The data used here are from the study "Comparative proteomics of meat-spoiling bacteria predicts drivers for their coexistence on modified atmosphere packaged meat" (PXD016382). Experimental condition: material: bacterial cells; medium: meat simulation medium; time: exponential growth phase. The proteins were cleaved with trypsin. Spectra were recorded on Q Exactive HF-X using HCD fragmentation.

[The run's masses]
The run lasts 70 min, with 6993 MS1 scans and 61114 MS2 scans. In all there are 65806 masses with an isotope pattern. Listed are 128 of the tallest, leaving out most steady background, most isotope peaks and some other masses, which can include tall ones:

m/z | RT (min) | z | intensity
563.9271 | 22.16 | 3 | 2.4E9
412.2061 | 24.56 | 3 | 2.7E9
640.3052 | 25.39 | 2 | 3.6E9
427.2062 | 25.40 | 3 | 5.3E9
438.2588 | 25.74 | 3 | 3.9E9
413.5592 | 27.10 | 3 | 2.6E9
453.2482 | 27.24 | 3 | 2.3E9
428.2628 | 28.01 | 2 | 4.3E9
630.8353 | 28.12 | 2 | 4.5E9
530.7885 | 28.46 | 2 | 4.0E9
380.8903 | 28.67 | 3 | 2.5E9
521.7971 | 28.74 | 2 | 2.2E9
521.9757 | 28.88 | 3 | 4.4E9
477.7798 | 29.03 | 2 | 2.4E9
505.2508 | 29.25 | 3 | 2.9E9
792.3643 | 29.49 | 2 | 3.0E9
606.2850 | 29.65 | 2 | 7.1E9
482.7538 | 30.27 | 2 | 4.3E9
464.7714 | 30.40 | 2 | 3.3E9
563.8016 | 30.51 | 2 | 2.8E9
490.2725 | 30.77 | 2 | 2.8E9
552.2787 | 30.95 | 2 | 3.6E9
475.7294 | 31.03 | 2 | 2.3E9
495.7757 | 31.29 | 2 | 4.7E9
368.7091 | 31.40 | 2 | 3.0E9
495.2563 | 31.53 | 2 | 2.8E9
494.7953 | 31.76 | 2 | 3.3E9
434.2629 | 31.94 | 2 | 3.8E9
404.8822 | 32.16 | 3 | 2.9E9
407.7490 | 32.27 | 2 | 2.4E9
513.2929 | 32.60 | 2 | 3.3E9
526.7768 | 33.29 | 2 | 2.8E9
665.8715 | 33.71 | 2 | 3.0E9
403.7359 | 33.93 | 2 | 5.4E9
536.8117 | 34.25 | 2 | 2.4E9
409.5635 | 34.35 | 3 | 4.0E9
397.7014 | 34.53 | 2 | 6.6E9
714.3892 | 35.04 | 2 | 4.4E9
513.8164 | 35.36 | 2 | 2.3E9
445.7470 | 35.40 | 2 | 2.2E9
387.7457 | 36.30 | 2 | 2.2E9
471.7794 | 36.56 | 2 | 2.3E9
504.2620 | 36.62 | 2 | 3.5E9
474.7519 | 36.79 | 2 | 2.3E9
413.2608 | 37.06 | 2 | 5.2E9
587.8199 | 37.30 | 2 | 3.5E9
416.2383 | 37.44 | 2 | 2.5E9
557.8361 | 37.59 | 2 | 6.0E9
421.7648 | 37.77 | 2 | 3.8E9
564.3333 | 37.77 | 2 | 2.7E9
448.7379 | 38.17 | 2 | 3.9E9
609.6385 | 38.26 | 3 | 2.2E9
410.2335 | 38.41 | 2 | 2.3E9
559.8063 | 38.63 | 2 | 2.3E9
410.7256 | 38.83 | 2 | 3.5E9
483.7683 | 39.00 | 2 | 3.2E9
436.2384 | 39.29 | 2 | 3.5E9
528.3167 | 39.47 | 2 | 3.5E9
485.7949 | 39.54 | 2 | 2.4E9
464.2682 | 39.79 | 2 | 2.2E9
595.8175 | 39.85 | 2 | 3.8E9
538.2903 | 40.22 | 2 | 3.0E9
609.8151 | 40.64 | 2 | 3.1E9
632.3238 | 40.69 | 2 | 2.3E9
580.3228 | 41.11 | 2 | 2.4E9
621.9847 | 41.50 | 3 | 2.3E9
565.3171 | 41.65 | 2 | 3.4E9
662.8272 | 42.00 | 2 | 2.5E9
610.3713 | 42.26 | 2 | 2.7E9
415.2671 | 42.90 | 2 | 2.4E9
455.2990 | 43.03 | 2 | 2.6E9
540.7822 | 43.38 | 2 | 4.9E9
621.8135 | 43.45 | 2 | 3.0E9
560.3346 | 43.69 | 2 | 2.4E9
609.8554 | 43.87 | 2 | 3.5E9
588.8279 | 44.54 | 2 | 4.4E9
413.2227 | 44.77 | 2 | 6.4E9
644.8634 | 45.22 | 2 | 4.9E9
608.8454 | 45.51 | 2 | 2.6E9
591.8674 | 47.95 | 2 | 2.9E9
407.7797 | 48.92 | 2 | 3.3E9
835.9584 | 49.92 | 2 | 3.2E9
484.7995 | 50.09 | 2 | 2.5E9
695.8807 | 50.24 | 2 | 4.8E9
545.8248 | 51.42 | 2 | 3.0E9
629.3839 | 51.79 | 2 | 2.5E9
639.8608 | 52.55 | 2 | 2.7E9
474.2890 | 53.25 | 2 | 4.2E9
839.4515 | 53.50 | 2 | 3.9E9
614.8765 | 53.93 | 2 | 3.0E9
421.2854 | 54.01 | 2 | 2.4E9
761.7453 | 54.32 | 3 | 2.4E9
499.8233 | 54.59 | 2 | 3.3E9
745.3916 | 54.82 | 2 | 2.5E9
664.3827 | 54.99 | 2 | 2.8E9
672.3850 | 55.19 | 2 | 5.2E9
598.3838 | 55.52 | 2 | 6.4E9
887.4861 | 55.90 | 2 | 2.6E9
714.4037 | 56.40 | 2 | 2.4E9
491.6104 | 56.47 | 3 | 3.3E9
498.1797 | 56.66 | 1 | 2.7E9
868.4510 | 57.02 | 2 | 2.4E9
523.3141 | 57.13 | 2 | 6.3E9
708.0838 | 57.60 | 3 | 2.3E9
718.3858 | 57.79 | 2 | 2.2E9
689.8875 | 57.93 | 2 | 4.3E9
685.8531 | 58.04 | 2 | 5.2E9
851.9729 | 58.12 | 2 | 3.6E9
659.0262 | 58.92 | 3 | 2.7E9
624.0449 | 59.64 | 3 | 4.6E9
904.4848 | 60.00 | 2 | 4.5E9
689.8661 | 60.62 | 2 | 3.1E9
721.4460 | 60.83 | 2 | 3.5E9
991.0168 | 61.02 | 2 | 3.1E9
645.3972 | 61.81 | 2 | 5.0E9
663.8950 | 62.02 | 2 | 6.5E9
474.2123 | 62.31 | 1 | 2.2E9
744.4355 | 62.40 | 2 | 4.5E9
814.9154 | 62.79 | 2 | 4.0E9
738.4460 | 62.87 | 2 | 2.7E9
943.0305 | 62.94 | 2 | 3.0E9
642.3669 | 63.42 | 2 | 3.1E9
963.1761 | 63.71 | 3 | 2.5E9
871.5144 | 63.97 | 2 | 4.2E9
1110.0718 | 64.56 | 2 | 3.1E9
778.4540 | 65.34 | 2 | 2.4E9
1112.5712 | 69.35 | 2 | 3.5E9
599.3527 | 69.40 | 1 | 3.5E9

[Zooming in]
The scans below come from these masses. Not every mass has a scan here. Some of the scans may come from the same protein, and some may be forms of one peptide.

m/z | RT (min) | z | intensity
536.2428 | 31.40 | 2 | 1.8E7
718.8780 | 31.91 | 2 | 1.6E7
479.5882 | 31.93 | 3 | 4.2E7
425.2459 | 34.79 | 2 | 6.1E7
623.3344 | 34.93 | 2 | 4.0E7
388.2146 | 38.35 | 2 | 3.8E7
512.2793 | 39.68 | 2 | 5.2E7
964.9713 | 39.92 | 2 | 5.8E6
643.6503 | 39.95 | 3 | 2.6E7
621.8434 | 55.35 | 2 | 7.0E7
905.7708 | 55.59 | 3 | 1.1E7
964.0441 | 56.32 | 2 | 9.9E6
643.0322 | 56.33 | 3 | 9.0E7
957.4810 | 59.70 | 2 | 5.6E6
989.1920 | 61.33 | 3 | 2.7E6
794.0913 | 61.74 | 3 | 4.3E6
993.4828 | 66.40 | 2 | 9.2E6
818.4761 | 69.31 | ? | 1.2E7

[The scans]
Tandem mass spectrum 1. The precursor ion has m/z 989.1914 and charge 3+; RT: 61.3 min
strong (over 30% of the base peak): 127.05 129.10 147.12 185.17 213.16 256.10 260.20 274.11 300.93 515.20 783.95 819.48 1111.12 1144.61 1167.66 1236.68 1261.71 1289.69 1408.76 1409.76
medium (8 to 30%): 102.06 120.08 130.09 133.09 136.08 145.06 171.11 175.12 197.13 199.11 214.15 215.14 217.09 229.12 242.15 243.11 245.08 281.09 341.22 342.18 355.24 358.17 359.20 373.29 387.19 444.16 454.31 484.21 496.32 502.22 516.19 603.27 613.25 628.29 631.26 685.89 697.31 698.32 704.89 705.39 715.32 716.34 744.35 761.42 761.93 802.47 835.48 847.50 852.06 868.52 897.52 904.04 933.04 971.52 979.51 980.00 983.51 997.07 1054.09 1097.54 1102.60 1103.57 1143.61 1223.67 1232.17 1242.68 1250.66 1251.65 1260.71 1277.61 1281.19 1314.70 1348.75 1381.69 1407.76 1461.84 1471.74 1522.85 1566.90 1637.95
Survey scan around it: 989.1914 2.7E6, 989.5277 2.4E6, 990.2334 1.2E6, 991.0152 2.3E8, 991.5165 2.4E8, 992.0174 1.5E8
Peptide matches:
1) GSEIDEINNQAGVAPVKVTDDIYYLLK isolated at M+1	90%
Ions assigned:
| m/z | ion |
|---|---|
| 102.06 | E immonium |
| 127.05 | b2-H2O |
| 129.10 | y1-H2O |
| 130.09 | y1-NH3 |
| 136.08 | Y immonium |
| 145.06 | b2 |
| 147.12 | y1 |
| 256.10 | b3-H2O |
| 260.20 | y2 |
| 274.11 | b3 |
| 342.18 | internal INN |
| 358.17 | internal EID |
| 359.20 | a4 |
| 373.29 | y3 |
| 387.19 | b4 |
| 484.21 | b5-H2O |
| 502.22 | b5 |
| 603.27 | a6 |
| 613.25 | b6-H2O |
| 631.26 | b6 |
| 685.89 | y11++ |
| 744.35 | b7 |
| 783.95 | y13++ |
| 819.48 | y14++ |
| 897.52 | y16++ |
| 933.04 | y17++ |
| 997.07 | y18++ |
| 1054.09 | y19++ |
| 1102.60 | y20-NH3++ |
| 1111.12 | y20++ |
| 1143.61 | y9 |
| 1144.61 | y9 iso1 |
| 1167.66 | y21++ |
| 1223.67 | y22-NH3++ |
| 1232.17 | y22++ |
| 1242.68 | y10 |
| 1281.19 | y23-NH3++ |
| 1289.69 | y23++ |
| 1566.90 | y13 |
| 1637.95 | y14 |

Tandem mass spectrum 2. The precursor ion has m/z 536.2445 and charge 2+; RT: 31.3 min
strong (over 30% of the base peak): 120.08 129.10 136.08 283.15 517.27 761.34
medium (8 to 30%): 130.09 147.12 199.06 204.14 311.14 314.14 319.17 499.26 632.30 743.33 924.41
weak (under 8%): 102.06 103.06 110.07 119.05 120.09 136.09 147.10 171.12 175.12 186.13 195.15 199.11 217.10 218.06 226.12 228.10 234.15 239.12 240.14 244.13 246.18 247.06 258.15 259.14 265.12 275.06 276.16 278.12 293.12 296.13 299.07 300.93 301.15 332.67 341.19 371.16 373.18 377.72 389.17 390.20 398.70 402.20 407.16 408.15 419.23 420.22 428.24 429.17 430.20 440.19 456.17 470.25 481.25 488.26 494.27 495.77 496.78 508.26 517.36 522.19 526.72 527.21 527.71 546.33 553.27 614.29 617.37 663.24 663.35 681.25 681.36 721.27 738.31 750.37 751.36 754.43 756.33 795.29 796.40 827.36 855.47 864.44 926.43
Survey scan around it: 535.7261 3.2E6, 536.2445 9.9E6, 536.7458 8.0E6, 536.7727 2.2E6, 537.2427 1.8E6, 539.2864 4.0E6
Peptide matches:
1) FYEDPTDGK	99%
Ions assigned:
| m/z | ion |
|---|---|
| 102.06 | E immonium |
| 120.08 | F immonium |
| 129.10 | y1-H2O |
| 130.09 | y1-NH3 |
| 136.08 | Y immonium |
| 147.12 | y1 |
| 171.12 | internal PT-CO |
| 186.13 | y2-H2O |
| 199.11 | internal PT |
| 204.14 | y2 |
| 259.14 | y5++ |
| 265.12 | internal YE-CO |
| 283.15 | a2 |
| 293.12 | internal YE |
| 296.13 | internal DPT-H2O |
| 301.15 | y3-H2O |
| 311.14 | b2 |
| 314.14 | internal DPT |
| 319.17 | y3 |
| 371.16 | internal PTDG |
| 402.20 | y4-H2O |
| 408.15 | internal YED |
| 420.22 | y4 |
| 429.17 | internal DPTD |
| 440.19 | b3 |
| 499.26 | y5-H2O |
| 517.27 | y5 |
| 614.29 | y6-H2O |
| 632.30 | y6 |
| 743.33 | y7-H2O |
| 761.34 | y7 |
| 924.41 | y8 |

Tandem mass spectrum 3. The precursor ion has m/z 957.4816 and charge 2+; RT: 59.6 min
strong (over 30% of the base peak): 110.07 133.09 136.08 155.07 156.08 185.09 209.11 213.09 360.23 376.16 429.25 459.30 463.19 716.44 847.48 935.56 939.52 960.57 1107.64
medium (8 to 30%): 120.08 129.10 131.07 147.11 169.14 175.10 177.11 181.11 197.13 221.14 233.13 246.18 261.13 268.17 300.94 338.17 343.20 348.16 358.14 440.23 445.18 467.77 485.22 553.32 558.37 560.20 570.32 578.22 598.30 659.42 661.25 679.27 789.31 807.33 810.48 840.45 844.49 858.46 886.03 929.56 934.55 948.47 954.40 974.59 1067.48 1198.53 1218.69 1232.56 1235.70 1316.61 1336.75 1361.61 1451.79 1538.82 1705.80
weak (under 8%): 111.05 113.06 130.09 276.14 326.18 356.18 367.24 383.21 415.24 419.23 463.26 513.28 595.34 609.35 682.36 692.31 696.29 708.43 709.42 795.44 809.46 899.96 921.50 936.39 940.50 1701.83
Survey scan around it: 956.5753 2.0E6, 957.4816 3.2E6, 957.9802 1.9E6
Peptide matches:
1) DPYSDTQFLMGTVVNVK	99%
Ions assigned:
| m/z | ion |
|---|---|
| 120.08 | F immonium |
| 129.10 | y1-H2O |
| 130.09 | y1-NH3 |
| 136.08 | Y immonium |
| 147.11 | y1 |
| 185.09 | a2 |
| 213.09 | b2 |
| 233.13 | internal PY-CO |
| 246.18 | y2 |
| 261.13 | internal PY |
| 276.14 | internal QF |
| 343.20 | y3-NH3 |
| 348.16 | a3 |
| 358.14 | b3-H2O |
| 360.23 | y3 |
| 376.16 | b3 |
| 415.24 | y8-H2O++ |
| 445.18 | b4-H2O |
| 459.30 | y4 |
| 463.19 | b4 |
| 558.37 | y5 |
| 560.20 | b5-H2O |
| 578.22 | b5 |
| 609.35 | y11-H2O++ |
| 659.42 | y6 |
| 679.27 | b6 |
| 716.44 | y7 |
| 789.31 | b7-H2O |
| 807.33 | b7 |
| 847.48 | y8 |
| 899.96 | y16++ |
| 936.39 | b8-H2O |
| 954.40 | b8 |
| 960.57 | y9 |
| 1067.48 | b9 |
| 1107.64 | y10 |
| 1198.53 | b10 |
| 1235.70 | y11 |
| 1336.75 | y12 |
| 1451.79 | y13 |
| 1538.82 | y14 |

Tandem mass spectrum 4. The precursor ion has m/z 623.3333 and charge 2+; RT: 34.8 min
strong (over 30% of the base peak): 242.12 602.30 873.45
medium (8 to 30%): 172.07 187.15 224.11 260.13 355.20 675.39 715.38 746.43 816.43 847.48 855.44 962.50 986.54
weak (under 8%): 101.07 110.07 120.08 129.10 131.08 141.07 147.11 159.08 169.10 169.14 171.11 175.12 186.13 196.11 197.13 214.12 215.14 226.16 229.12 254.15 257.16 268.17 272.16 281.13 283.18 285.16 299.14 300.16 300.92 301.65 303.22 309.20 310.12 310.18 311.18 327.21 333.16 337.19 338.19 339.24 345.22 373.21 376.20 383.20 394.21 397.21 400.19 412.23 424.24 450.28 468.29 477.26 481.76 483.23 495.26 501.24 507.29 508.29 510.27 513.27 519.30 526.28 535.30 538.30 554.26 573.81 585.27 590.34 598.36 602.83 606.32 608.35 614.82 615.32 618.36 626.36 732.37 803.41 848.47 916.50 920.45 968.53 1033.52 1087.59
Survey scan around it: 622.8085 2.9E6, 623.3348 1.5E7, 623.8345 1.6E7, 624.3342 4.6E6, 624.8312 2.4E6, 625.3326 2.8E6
Peptide matches:
1) GTTIGTIPESNR	99%
Ions assigned:
| m/z | ion |
|---|---|
| 131.08 | a2 |
| 141.07 | b2-H2O |
| 159.08 | b2 |
| 171.11 | internal IG |
| 175.12 | y1 |
| 187.15 | internal TI-CO |
| 197.13 | internal TI-H2O |
| 215.14 | internal TI |
| 242.12 | b3-H2O |
| 254.15 | internal TIG-H2O |
| 260.13 | b3 |
| 272.16 | internal TIG |
| 345.22 | a4 |
| 355.20 | b4-H2O |
| 373.21 | b4 |
| 376.20 | y3 |
| 412.23 | b5-H2O |
| 513.27 | b6-H2O |
| 535.30 | y10-H2O++ |
| 585.27 | y5-NH3 |
| 602.30 | y5 |
| 614.82 | precursor-NH3++ |
| 626.36 | b7-H2O |
| 715.38 | y6 |
| 816.43 | y7 |
| 855.44 | y8-H2O |
| 873.45 | y8 |
| 968.53 | y9-H2O |
| 986.54 | y9 |
| 1087.59 | y10 |

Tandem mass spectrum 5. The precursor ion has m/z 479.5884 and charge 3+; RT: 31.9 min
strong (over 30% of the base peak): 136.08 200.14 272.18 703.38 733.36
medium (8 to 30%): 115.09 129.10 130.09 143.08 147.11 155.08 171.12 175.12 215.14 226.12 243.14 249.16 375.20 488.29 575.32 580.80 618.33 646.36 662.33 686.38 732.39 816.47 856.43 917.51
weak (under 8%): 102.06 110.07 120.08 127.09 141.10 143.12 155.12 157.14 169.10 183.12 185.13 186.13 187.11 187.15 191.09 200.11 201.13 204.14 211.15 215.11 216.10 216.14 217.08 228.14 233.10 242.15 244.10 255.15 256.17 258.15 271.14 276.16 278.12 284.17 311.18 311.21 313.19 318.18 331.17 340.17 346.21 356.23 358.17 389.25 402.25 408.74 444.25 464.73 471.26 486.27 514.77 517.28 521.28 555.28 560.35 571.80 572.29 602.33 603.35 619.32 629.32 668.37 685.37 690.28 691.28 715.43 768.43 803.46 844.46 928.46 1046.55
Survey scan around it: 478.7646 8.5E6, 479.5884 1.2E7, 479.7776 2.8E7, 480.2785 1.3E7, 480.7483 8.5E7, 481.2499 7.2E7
Peptide matches:
1) IYNEGKEDVLEK	99%
Ions assigned:
| m/z | ion |
|---|---|
| 102.06 | E immonium |
| 129.10 | y1-H2O |
| 130.09 | y1-NH3 |
| 136.08 | Y immonium |
| 147.11 | y1 |
| 249.16 | a2 |
| 258.15 | y2-H2O |
| 276.16 | y2 |
| 389.25 | y3 |
| 514.77 | y9-H2O++ |
| 571.80 | y10-H2O++ |
| 572.29 | b10-H2O++ |
| 580.80 | y10++ |
| 603.35 | y5 |
| 662.33 | y11++ |
| 732.39 | y6 |
| 917.51 | y8 |
| 1046.55 | y9 |

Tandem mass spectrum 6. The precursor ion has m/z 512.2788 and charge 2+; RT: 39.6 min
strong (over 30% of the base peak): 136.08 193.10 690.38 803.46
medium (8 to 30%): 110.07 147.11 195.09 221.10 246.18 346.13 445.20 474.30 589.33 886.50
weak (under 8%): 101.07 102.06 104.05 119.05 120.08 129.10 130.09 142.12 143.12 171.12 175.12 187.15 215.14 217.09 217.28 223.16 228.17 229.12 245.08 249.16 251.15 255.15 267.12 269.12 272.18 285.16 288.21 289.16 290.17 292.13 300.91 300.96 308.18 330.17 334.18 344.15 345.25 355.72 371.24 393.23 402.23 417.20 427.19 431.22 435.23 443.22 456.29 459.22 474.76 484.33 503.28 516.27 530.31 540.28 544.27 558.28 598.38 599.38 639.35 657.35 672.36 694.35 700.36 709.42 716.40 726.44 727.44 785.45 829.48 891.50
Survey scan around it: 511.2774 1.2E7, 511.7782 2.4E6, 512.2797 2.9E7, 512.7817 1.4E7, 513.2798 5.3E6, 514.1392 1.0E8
Peptide matches:
1) GYITDEVVK	99%
Ions assigned:
| m/z | ion |
|---|---|
| 102.06 | E immonium |
| 129.10 | y1-H2O |
| 130.09 | y1-NH3 |
| 136.08 | Y immonium |
| 147.11 | y1 |
| 187.15 | internal IT-CO |
| 193.10 | a2 |
| 215.14 | internal IT |
| 217.09 | internal TD |
| 221.10 | b2 |
| 228.17 | y2-H2O |
| 229.12 | internal EV |
| 245.08 | internal DE |
| 246.18 | y2 |
| 330.17 | internal ITD |
| 334.18 | b3 |
| 344.15 | internal DEV |
| 345.25 | y3 |
| 346.13 | internal TDE |
| 393.23 | y7-H2O++ |
| 402.23 | y7++ |
| 435.23 | b4 |
| 443.22 | internal DEVV |
| 445.20 | internal TDEV |
| 456.29 | y4-H2O |
| 459.22 | internal ITDE |
| 474.30 | y4 |
| 474.76 | y8-H2O++ |
| 503.28 | precursor-H2O++ |
| 589.33 | y5 |
| 672.36 | y6-H2O |
| 690.38 | y6 |
| 785.45 | y7-H2O |
| 803.46 | y7 |

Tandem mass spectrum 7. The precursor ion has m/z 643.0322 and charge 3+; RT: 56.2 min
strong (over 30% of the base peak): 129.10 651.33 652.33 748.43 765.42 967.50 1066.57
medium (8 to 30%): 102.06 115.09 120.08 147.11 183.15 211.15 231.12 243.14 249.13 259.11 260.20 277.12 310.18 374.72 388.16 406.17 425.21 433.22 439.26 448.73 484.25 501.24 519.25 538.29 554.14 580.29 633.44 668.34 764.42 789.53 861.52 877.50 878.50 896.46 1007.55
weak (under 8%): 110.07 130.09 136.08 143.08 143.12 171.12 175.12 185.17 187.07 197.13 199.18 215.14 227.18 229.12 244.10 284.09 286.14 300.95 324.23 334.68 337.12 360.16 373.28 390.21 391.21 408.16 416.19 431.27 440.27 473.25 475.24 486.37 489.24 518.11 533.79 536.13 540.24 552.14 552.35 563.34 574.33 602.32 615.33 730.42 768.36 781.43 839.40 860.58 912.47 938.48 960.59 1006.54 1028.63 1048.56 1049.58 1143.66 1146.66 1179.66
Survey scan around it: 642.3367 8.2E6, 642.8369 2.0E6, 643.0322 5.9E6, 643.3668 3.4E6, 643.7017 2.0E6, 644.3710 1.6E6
Peptide matches:
1) KPAQNEIDAVLPLIDYK	99%
Ions assigned:
| m/z | ion |
|---|---|
| 102.06 | E immonium |
| 129.10 | y1-H2O |
| 130.09 | y1-NH3 |
| 136.08 | Y immonium |
| 147.11 | y1 |
| 286.14 | internal DAV |
| 310.18 | y2 |
| 324.23 | internal LPL |
| 334.68 | b6++ |
| 374.72 | y6++ |
| 391.21 | b7++ |
| 425.21 | y3 |
| 431.27 | y7++ |
| 439.26 | internal PLID |
| 448.73 | b8++ |
| 484.25 | b9++ |
| 533.79 | b10++ |
| 538.29 | y4 |
| 602.32 | internal PLIDY |
| 668.34 | b6 |
| 730.42 | y6-H2O |
| 748.43 | y6 |
| 781.43 | b7 |
| 861.52 | y7 |
| 896.46 | b8 |
| 960.59 | y8 |
| 967.50 | b9 |
| 1048.56 | b10-H2O |
| 1066.57 | b10 |
| 1146.66 | y10 |
| 1179.66 | b11 |
Probably co-isolated: EFELIAFGNSR (2+, m/z 641.83): y1 175.12, b2 277.12, b3 406.17, y4 433.22, b4 519.25, y5 580.29, y6 651.33, y7 764.42, y8 877.50, y9 1006.54

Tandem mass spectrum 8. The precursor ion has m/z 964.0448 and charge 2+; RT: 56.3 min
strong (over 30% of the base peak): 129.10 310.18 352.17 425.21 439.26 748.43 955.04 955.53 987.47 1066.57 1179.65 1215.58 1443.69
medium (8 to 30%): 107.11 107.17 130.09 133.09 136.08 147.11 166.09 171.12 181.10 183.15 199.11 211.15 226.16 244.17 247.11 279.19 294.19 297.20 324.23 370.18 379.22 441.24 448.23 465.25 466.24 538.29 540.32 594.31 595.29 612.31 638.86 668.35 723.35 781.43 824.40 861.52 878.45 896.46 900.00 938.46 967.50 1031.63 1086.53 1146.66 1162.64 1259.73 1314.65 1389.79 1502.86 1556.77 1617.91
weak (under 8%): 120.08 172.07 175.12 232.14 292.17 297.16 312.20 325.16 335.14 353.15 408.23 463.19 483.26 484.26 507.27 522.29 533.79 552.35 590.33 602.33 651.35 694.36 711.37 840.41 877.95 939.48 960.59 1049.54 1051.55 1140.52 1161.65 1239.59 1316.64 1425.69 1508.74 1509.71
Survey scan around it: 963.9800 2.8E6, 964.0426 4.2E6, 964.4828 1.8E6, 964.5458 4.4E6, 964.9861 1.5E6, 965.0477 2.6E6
Same neutral mass as scan 7, at another charge and at about the same time. Recurring here: scan 7's y1, y2, y3, y4, y6, y7, y8 and y10.
Peptide matches:
1) KPAQNEIDAVLPLIDYK	99%
Ions assigned:
| m/z | ion |
|---|---|
| 129.10 | y1-H2O |
| 130.09 | y1-NH3 |
| 136.08 | Y immonium |
| 147.11 | y1 |
| 171.12 | internal AV |
| 183.15 | internal LP-CO |
| 211.15 | internal LP |
| 226.16 | b2 |
| 279.19 | b3-H2O |
| 292.17 | y2-H2O |
| 297.16 | internal PAQ |
| 297.20 | b3 |
| 310.18 | y2 |
| 324.23 | internal LPL |
| 408.23 | b4-NH3 |
| 425.21 | y3 |
| 439.26 | internal PLID |
| 484.26 | b9++ |
| 533.79 | b10++ |
| 538.29 | y4 |
| 590.33 | b11++ |
| 602.33 | internal PLIDY |
| 638.86 | b12++ |
| 668.35 | b6 |
| 748.43 | y6 |
| 781.43 | b7 |
| 861.52 | y7 |
| 878.45 | b8-H2O |
| 896.46 | b8 |
| 900.00 | y16++ |
| 955.04 | precursor-H2O++ |
| 955.53 | precursor-NH3++ |
| 960.59 | y8 |
| 967.50 | b9 |
| 1031.63 | y9 |
| 1049.54 | b10-NH3 |
| 1066.57 | b10 |
| 1146.66 | y10 |
| 1161.65 | b11-H2O |
| 1179.65 | b11 |
| 1259.73 | y11 |
| 1389.79 | b13 |
| 1617.91 | b15 |

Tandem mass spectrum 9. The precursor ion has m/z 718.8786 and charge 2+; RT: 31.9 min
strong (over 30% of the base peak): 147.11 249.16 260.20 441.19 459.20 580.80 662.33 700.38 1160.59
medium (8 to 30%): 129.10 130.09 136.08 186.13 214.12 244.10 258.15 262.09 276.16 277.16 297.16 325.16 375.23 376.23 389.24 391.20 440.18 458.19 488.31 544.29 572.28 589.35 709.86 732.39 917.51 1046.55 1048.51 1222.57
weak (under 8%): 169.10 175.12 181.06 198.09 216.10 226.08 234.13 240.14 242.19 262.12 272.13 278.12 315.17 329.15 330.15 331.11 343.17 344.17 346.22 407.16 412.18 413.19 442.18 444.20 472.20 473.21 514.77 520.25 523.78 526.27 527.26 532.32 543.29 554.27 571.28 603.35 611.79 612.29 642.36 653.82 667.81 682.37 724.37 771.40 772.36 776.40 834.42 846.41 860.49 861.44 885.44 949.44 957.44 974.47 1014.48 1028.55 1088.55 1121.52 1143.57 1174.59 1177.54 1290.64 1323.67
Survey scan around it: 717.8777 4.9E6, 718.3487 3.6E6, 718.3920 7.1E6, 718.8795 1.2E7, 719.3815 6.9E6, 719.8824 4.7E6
Same neutral mass as scan 5, in a different charge state and at about the same time. Shared peaks include scan 5's y2, y3, y5, y6, y8, y9, y10++ and y11++.
Peptide matches:
1) IYNEGKEDVLEK	99%
Ions assigned:
| m/z | ion |
|---|---|
| 129.10 | y1-H2O |
| 130.09 | y1-NH3 |
| 136.08 | Y immonium |
| 147.11 | y1 |
| 186.13 | internal GK |
| 216.10 | internal NE-CO |
| 226.08 | internal NE-H2O |
| 244.10 | internal NE |
| 249.16 | a2 |
| 258.15 | y2-H2O |
| 276.16 | y2 |
| 277.16 | b2 |
| 278.12 | internal YN |
| 297.16 | internal EGK-H2O |
| 315.17 | internal EGK |
| 389.24 | y3 |
| 391.20 | b3 |
| 407.16 | internal YNE |
| 488.31 | y4 |
| 514.77 | y9-H2O++ |
| 520.25 | b4 |
| 523.78 | y9++ |
| 580.80 | y10++ |
| 603.35 | y5 |
| 653.82 | y11-NH3++ |
| 662.33 | y11++ |
| 732.39 | y6 |
| 860.49 | y7 |
| 917.51 | y8 |
| 949.44 | b8 |
| 1028.55 | y9-H2O |
| 1046.55 | y9 |
| 1048.51 | b9 |
| 1143.57 | b10-H2O |
| 1160.59 | y10 |
| 1290.64 | b11 |
| 1323.67 | y11 |

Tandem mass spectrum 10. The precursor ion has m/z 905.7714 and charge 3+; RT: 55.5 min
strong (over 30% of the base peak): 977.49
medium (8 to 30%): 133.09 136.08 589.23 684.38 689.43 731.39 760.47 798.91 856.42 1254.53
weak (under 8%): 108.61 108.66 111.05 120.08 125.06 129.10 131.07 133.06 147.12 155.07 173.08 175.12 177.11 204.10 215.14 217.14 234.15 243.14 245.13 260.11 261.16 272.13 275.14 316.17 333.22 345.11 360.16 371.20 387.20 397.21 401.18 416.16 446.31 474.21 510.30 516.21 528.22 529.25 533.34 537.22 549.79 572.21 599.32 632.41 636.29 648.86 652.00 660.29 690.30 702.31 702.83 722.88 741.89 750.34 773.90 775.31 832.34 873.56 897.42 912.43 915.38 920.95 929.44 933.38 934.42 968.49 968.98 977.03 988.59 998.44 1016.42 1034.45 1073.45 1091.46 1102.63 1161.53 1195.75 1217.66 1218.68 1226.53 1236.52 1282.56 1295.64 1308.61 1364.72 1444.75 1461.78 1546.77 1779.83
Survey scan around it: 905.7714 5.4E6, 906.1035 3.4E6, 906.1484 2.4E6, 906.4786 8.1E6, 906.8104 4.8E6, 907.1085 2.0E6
Peptide matches:
1) YDHLMDGTTGYPFDNDIAGVSIVSK	99%
Ions assigned:
| m/z | ion |
|---|---|
| 120.08 | F immonium |
| 129.10 | y1-H2O |
| 136.08 | Y immonium |
| 147.12 | y1 |
| 215.14 | y4-NH3++ |
| 234.15 | y2 |
| 333.22 | y3 |
| 345.11 | internal DND |
| 360.16 | internal PFD |
| 416.16 | b3 |
| 446.31 | y4 |
| 474.21 | internal PFDN |
| 529.25 | b4 |
| 533.34 | y5 |
| 537.22 | b10-H2O++ |
| 589.23 | internal PFDND |
| 632.41 | y6 |
| 660.29 | b5 |
| 689.43 | y7 |
| 722.88 | y14-NH3++ |
| 731.39 | y14++ |
| 760.47 | y8 |
| 775.31 | b6 |
| 832.34 | b7 |
| 873.56 | y9 |
| 915.38 | b8-H2O |
| 933.38 | b8 |
| 988.59 | y10 |
| 1016.42 | b9-H2O |
| 1034.45 | b9 |
| 1073.45 | b10-H2O |
| 1091.46 | b10 |
| 1102.63 | y11 |
| 1217.66 | y12 |
| 1226.53 | a11 |
| 1236.52 | b11-H2O |
| 1254.53 | b11 |
| 1364.72 | y13 |
| 1444.75 | y14-NH3 |
| 1461.78 | y14 |

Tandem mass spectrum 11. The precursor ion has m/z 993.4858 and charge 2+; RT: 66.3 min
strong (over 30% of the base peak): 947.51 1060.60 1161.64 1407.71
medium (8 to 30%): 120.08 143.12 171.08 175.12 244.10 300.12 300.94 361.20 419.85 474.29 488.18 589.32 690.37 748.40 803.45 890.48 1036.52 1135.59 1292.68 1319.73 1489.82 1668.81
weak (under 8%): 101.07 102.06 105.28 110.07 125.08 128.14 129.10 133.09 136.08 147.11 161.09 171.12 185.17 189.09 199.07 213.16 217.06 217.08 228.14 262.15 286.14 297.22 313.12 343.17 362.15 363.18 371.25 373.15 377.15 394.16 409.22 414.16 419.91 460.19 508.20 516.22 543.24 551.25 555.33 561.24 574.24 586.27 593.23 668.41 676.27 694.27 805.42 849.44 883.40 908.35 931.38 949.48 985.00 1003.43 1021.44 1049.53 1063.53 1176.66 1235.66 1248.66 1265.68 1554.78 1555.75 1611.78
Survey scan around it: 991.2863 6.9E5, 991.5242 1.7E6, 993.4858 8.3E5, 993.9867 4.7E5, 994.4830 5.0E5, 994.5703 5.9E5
Peptide matches:
1) TSEGGFDMTIGSLTDLWR	99%
Ions assigned:
| m/z | ion |
|---|---|
| 102.06 | E immonium |
| 120.08 | F immonium |
| 143.12 | internal IG-CO |
| 161.09 | a2 |
| 171.08 | b2-H2O |
| 171.12 | internal IG |
| 175.12 | y1 |
| 189.09 | b2 |
| 199.07 | internal SE-H2O |
| 217.08 | internal SE |
| 300.12 | b3-H2O |
| 361.20 | y2 |
| 377.15 | internal GGFD |
| 414.16 | b5-H2O |
| 474.29 | y3 |
| 561.24 | b6-H2O |
| 589.32 | y4 |
| 676.27 | b7-H2O |
| 690.37 | y5 |
| 694.27 | b7 |
| 803.45 | y6 |
| 890.48 | y7 |
| 908.35 | b9-H2O |
| 947.51 | y8 |
| 1021.44 | b10-H2O |
| 1060.60 | y9 |
| 1161.64 | y10 |
| 1292.68 | y11 |
| 1407.71 | y12 |
| 1554.78 | y13 |
| 1611.78 | y14 |
| 1668.81 | y15 |

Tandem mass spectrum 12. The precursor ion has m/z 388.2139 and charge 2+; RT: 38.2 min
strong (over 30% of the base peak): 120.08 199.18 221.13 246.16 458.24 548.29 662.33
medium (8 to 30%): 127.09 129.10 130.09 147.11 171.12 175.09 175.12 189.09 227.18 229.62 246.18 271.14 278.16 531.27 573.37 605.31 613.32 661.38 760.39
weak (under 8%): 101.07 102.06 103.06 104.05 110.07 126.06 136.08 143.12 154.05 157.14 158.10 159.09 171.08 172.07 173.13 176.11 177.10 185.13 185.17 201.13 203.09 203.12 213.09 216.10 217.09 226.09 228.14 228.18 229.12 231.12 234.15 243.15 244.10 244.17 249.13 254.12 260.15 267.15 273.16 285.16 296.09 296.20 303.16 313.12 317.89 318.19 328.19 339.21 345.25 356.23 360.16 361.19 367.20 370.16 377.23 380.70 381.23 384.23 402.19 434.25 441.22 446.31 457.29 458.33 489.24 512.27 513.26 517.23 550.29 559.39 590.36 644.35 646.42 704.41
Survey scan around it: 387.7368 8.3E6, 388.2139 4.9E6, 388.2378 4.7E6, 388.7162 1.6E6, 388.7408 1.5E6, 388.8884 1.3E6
Peptide matches:
1) IGFPDAR	99%
Ions assigned:
| m/z | ion |
|---|---|
| 120.08 | F immonium |
| 143.12 | a2 |
| 158.10 | y1-NH3 |
| 171.12 | b2 |
| 175.12 | y1 |
| 229.62 | y4++ |
| 246.16 | y2 |
| 303.16 | y5++ |
| 318.19 | b3 |
| 361.19 | y3 |
| 441.22 | y4-NH3 |
| 458.24 | y4 |
| 605.31 | y5 |
| 662.33 | y6 |
Probably co-isolated: LLNGVMK (2+, m/z 387.74): y1 147.11, b2 227.18, y2 278.16, y3 377.23, y4 434.25, y5 548.29, y6 661.38

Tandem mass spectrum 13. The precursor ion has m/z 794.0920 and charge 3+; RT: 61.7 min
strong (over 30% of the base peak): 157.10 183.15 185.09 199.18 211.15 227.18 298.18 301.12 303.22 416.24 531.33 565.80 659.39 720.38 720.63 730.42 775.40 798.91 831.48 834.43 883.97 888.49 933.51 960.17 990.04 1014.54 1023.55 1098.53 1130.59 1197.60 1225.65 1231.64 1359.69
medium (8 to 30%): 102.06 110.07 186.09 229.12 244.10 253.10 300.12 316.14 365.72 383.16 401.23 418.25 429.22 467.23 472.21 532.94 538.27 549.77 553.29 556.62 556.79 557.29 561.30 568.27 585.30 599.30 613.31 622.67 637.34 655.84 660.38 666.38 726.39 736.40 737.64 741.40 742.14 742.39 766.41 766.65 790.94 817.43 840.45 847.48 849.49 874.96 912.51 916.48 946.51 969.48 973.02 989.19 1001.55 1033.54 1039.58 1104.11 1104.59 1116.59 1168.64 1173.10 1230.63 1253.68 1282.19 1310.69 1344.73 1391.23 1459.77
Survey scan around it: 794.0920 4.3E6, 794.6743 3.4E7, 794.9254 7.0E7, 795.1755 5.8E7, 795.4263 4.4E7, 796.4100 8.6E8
Peptide matches:
1) ANDVDTAIVDLGGNIFVLGHSPR	90%
Ions assigned:
| m/z | ion |
|---|---|
| 110.07 | H immonium |
| 186.09 | b2 |
| 301.12 | b3 |
| 383.16 | b4-NH3 |
| 553.29 | y5 |
| 666.38 | y6 |
| 741.40 | y14++ |
| 790.94 | y15++ |
| 847.48 | y16++ |
| 912.51 | y8 |
| 933.51 | y18++ |
| 1253.68 | y12 |

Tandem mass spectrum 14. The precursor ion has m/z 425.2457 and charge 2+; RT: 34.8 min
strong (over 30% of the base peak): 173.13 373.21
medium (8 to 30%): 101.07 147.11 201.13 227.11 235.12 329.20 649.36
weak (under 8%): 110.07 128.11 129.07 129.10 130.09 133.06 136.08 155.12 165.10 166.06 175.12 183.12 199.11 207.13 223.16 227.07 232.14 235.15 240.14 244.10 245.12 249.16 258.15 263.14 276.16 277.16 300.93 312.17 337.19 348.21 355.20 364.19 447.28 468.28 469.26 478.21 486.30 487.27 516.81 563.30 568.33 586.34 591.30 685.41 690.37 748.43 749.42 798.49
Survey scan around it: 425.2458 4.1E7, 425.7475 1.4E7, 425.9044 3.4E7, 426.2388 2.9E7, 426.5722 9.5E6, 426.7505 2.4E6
Peptide matches:
1) TVYLPEK	99%
Ions assigned:
| m/z | ion |
|---|---|
| 129.10 | y1-H2O |
| 130.09 | y1-NH3 |
| 136.08 | Y immonium |
| 147.11 | y1 |
| 173.13 | a2 |
| 183.12 | b2-H2O |
| 199.11 | internal PE-CO |
| 201.13 | b2 |
| 227.11 | internal PE |
| 235.15 | internal VY-CO |
| 249.16 | internal YL-CO |
| 258.15 | y2-H2O |
| 263.14 | internal VY |
| 276.16 | y2 |
| 277.16 | internal YL |
| 355.20 | y3-H2O |
| 364.19 | b3 |
| 373.21 | y3 |
| 468.28 | y4-H2O |
| 486.30 | y4 |
| 649.36 | y5 |
| 748.43 | y6 |
Probably co-isolated: DQPHIVVGTPGR (3+, m/z 425.90): y1 175.12, y2 232.14, b2 244.10, y3 329.20, b4 478.21, y5 487.27, y6 586.34, b5 591.30, y7 685.41, b6 690.37, y8 798.49

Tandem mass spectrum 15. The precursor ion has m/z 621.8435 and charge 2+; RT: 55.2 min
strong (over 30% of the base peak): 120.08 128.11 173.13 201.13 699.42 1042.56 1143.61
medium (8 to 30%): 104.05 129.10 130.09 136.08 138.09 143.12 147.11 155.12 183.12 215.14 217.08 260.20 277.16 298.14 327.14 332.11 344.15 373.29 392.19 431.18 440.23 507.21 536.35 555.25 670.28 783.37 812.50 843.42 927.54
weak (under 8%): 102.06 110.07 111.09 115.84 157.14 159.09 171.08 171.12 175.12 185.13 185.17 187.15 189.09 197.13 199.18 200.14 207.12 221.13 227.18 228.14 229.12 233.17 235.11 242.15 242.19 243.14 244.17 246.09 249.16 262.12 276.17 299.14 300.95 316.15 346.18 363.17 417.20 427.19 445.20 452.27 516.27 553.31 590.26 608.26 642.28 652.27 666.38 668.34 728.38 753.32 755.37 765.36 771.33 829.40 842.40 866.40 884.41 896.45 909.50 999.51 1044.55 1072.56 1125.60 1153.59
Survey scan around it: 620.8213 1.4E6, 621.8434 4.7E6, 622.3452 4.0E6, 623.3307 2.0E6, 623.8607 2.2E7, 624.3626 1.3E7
Peptide matches:
1) VTDDIYYLLK	99%
Ions assigned:
| m/z | ion |
|---|---|
| 129.10 | y1-H2O |
| 130.09 | y1-NH3 |
| 136.08 | Y immonium |
| 147.11 | y1 |
| 173.13 | a2 |
| 183.12 | b2-H2O |
| 189.09 | internal TD-CO |
| 199.18 | internal LL-CO |
| 201.13 | b2 |
| 217.08 | internal TD |
| 227.18 | internal LL |
| 229.12 | internal DI |
| 242.19 | y2-H2O |
| 249.16 | internal IY-CO |
| 260.20 | y2 |
| 277.16 | internal IY |
| 298.14 | b3-H2O |
| 299.14 | internal YY-CO |
| 316.15 | b3 |
| 327.14 | internal YY |
| 332.11 | internal TDD |
| 344.15 | internal DDI |
| 373.29 | y3 |
| 392.19 | internal DIY |
| 431.18 | b4 |
| 440.23 | internal IYY |
| 445.20 | internal TDDI |
| 507.21 | internal DDIY |
| 536.35 | y4 |
| 553.31 | internal IYYL |
| 555.25 | internal DIYY |
| 699.42 | y5 |
| 812.50 | y6 |
| 927.54 | y7 |
| 1042.56 | y8 |
| 1125.60 | y9-H2O |
| 1143.61 | y9 |

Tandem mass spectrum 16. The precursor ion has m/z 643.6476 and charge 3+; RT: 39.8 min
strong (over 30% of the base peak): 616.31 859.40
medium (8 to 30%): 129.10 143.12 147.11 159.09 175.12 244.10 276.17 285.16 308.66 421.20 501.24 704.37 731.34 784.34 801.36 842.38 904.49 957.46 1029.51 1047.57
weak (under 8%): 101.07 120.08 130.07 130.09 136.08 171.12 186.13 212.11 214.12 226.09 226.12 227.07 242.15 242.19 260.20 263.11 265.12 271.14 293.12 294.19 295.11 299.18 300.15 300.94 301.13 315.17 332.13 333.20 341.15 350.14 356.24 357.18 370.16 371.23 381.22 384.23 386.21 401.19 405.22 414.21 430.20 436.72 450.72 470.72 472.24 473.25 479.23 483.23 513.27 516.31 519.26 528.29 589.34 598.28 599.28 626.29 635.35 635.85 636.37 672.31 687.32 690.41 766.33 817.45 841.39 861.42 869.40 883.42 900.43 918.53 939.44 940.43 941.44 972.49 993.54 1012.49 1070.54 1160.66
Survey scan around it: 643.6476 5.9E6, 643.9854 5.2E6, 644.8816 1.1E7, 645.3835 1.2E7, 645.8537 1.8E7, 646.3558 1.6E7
Peptide matches:
1) KADADWNVGIQDPNETR	90%
Ions assigned:
| m/z | ion |
|---|---|
| 101.07 | Q immonium |
| 143.12 | internal GI-CO |
| 159.09 | W immonium |
| 171.12 | internal GI |
| 175.12 | y1 |
| 186.13 | internal NV-CO |
| 212.11 | internal PN |
| 214.12 | internal NV |
| 242.15 | internal IQ |
| 244.10 | internal QD |
| 271.14 | internal NVG |
| 276.17 | y2 |
| 299.18 | internal GIQ |
| 300.15 | y5-NH3++ |
| 301.13 | internal WN |
| 308.66 | y5++ |
| 315.17 | b3 |
| 341.15 | internal QDP |
| 357.18 | internal IQD |
| 384.23 | internal NVGI |
| 386.21 | b4 |
| 401.19 | b7++ |
| 405.22 | y3 |
| 414.21 | internal GIQD |
| 421.20 | y7-H2O++ |
| 430.20 | y7++ |
| 450.72 | b8++ |
| 470.72 | b9-NH3++ |
| 479.23 | b9++ |
| 483.23 | b5-H2O |
| 501.24 | b5 |
| 519.26 | y4 |
| 616.31 | y5 |
| 687.32 | b6 |
| 731.34 | y6 |
| 784.34 | b7-NH3 |
| 801.36 | b7 |
| 841.39 | y7-H2O |
| 842.38 | y7-NH3 |
| 859.40 | y7 |
| 869.40 | b16-NH3++ |
| 900.43 | b8 |
| 939.44 | b9-H2O |
| 940.43 | b9-NH3 |
| 957.46 | b9 |
| 972.49 | y8 |
| 1012.49 | y9-NH3 |
| 1029.51 | y9 |
| 1070.54 | b10 |

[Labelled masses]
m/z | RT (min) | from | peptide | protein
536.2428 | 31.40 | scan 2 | FYEDPTDGK | FAD:protein FMN transferase (A0A7Z8D0H8)
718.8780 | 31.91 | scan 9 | IYNEGKEDVLEK | FAD:protein FMN transferase (A0A7Z8D0H8)
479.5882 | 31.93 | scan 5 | IYNEGKEDVLEK | FAD:protein FMN transferase (A0A7Z8D0H8)
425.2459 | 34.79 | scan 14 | TVYLPEK | FAD:protein FMN transferase (A0A7Z8D0H8)
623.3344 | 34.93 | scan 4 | GTTIGTIPESNR | FAD:protein FMN transferase (A0A7Z8D0H8)
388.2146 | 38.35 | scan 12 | IGFPDAR | FAD:protein FMN transferase (A0A7Z8D0H8)
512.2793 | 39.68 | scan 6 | GYITDEVVK | FAD:protein FMN transferase (A0A7Z8D0H8)
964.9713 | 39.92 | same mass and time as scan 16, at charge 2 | KADADWNVGIQDPNETR | FAD:protein FMN transferase (A0A7Z8D0H8)
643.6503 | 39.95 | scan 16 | KADADWNVGIQDPNETR | FAD:protein FMN transferase (A0A7Z8D0H8)
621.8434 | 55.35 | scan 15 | VTDDIYYLLK | FAD:protein FMN transferase (A0A7Z8D0H8)
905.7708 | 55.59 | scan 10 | YDHLMDGTTGYPFDNDIAGVSIVSK | FAD:protein FMN transferase (A0A7Z8D0H8)
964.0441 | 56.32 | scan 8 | KPAQNEIDAVLPLIDYK | FAD:protein FMN transferase (A0A7Z8D0H8)
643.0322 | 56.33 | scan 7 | KPAQNEIDAVLPLIDYK | FAD:protein FMN transferase (A0A7Z8D0H8)
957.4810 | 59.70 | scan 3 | DPYSDTQFLMGTVVNVK | FAD:protein FMN transferase (A0A7Z8D0H8)
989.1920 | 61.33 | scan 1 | GSEIDEINNQAGVAPVKVTDDIYYLLK isolated at M+1 | -
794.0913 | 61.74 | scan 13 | ANDVDTAIVDLGGNIFVLGHSPR | FAD:protein FMN transferase (A0A7Z8D0H8)
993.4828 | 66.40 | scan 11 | TSEGGFDMTIGSLTDLWR | FAD:protein FMN transferase (A0A7Z8D0H8)
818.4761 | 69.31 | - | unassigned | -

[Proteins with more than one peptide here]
- Scans 2, 3, 4, 5, 6, 7, 8, 9, 10, 11, 12, 13, 14, 15 and 16: 13 peptides of FAD:protein FMN transferase (CKN69_03475, A0A7Z8D0H8). These scans cover residues 36-64, 99-108, 116-157, 167-173, 185-193, 197-248, 259-267 and 269-293 of its 360 residues.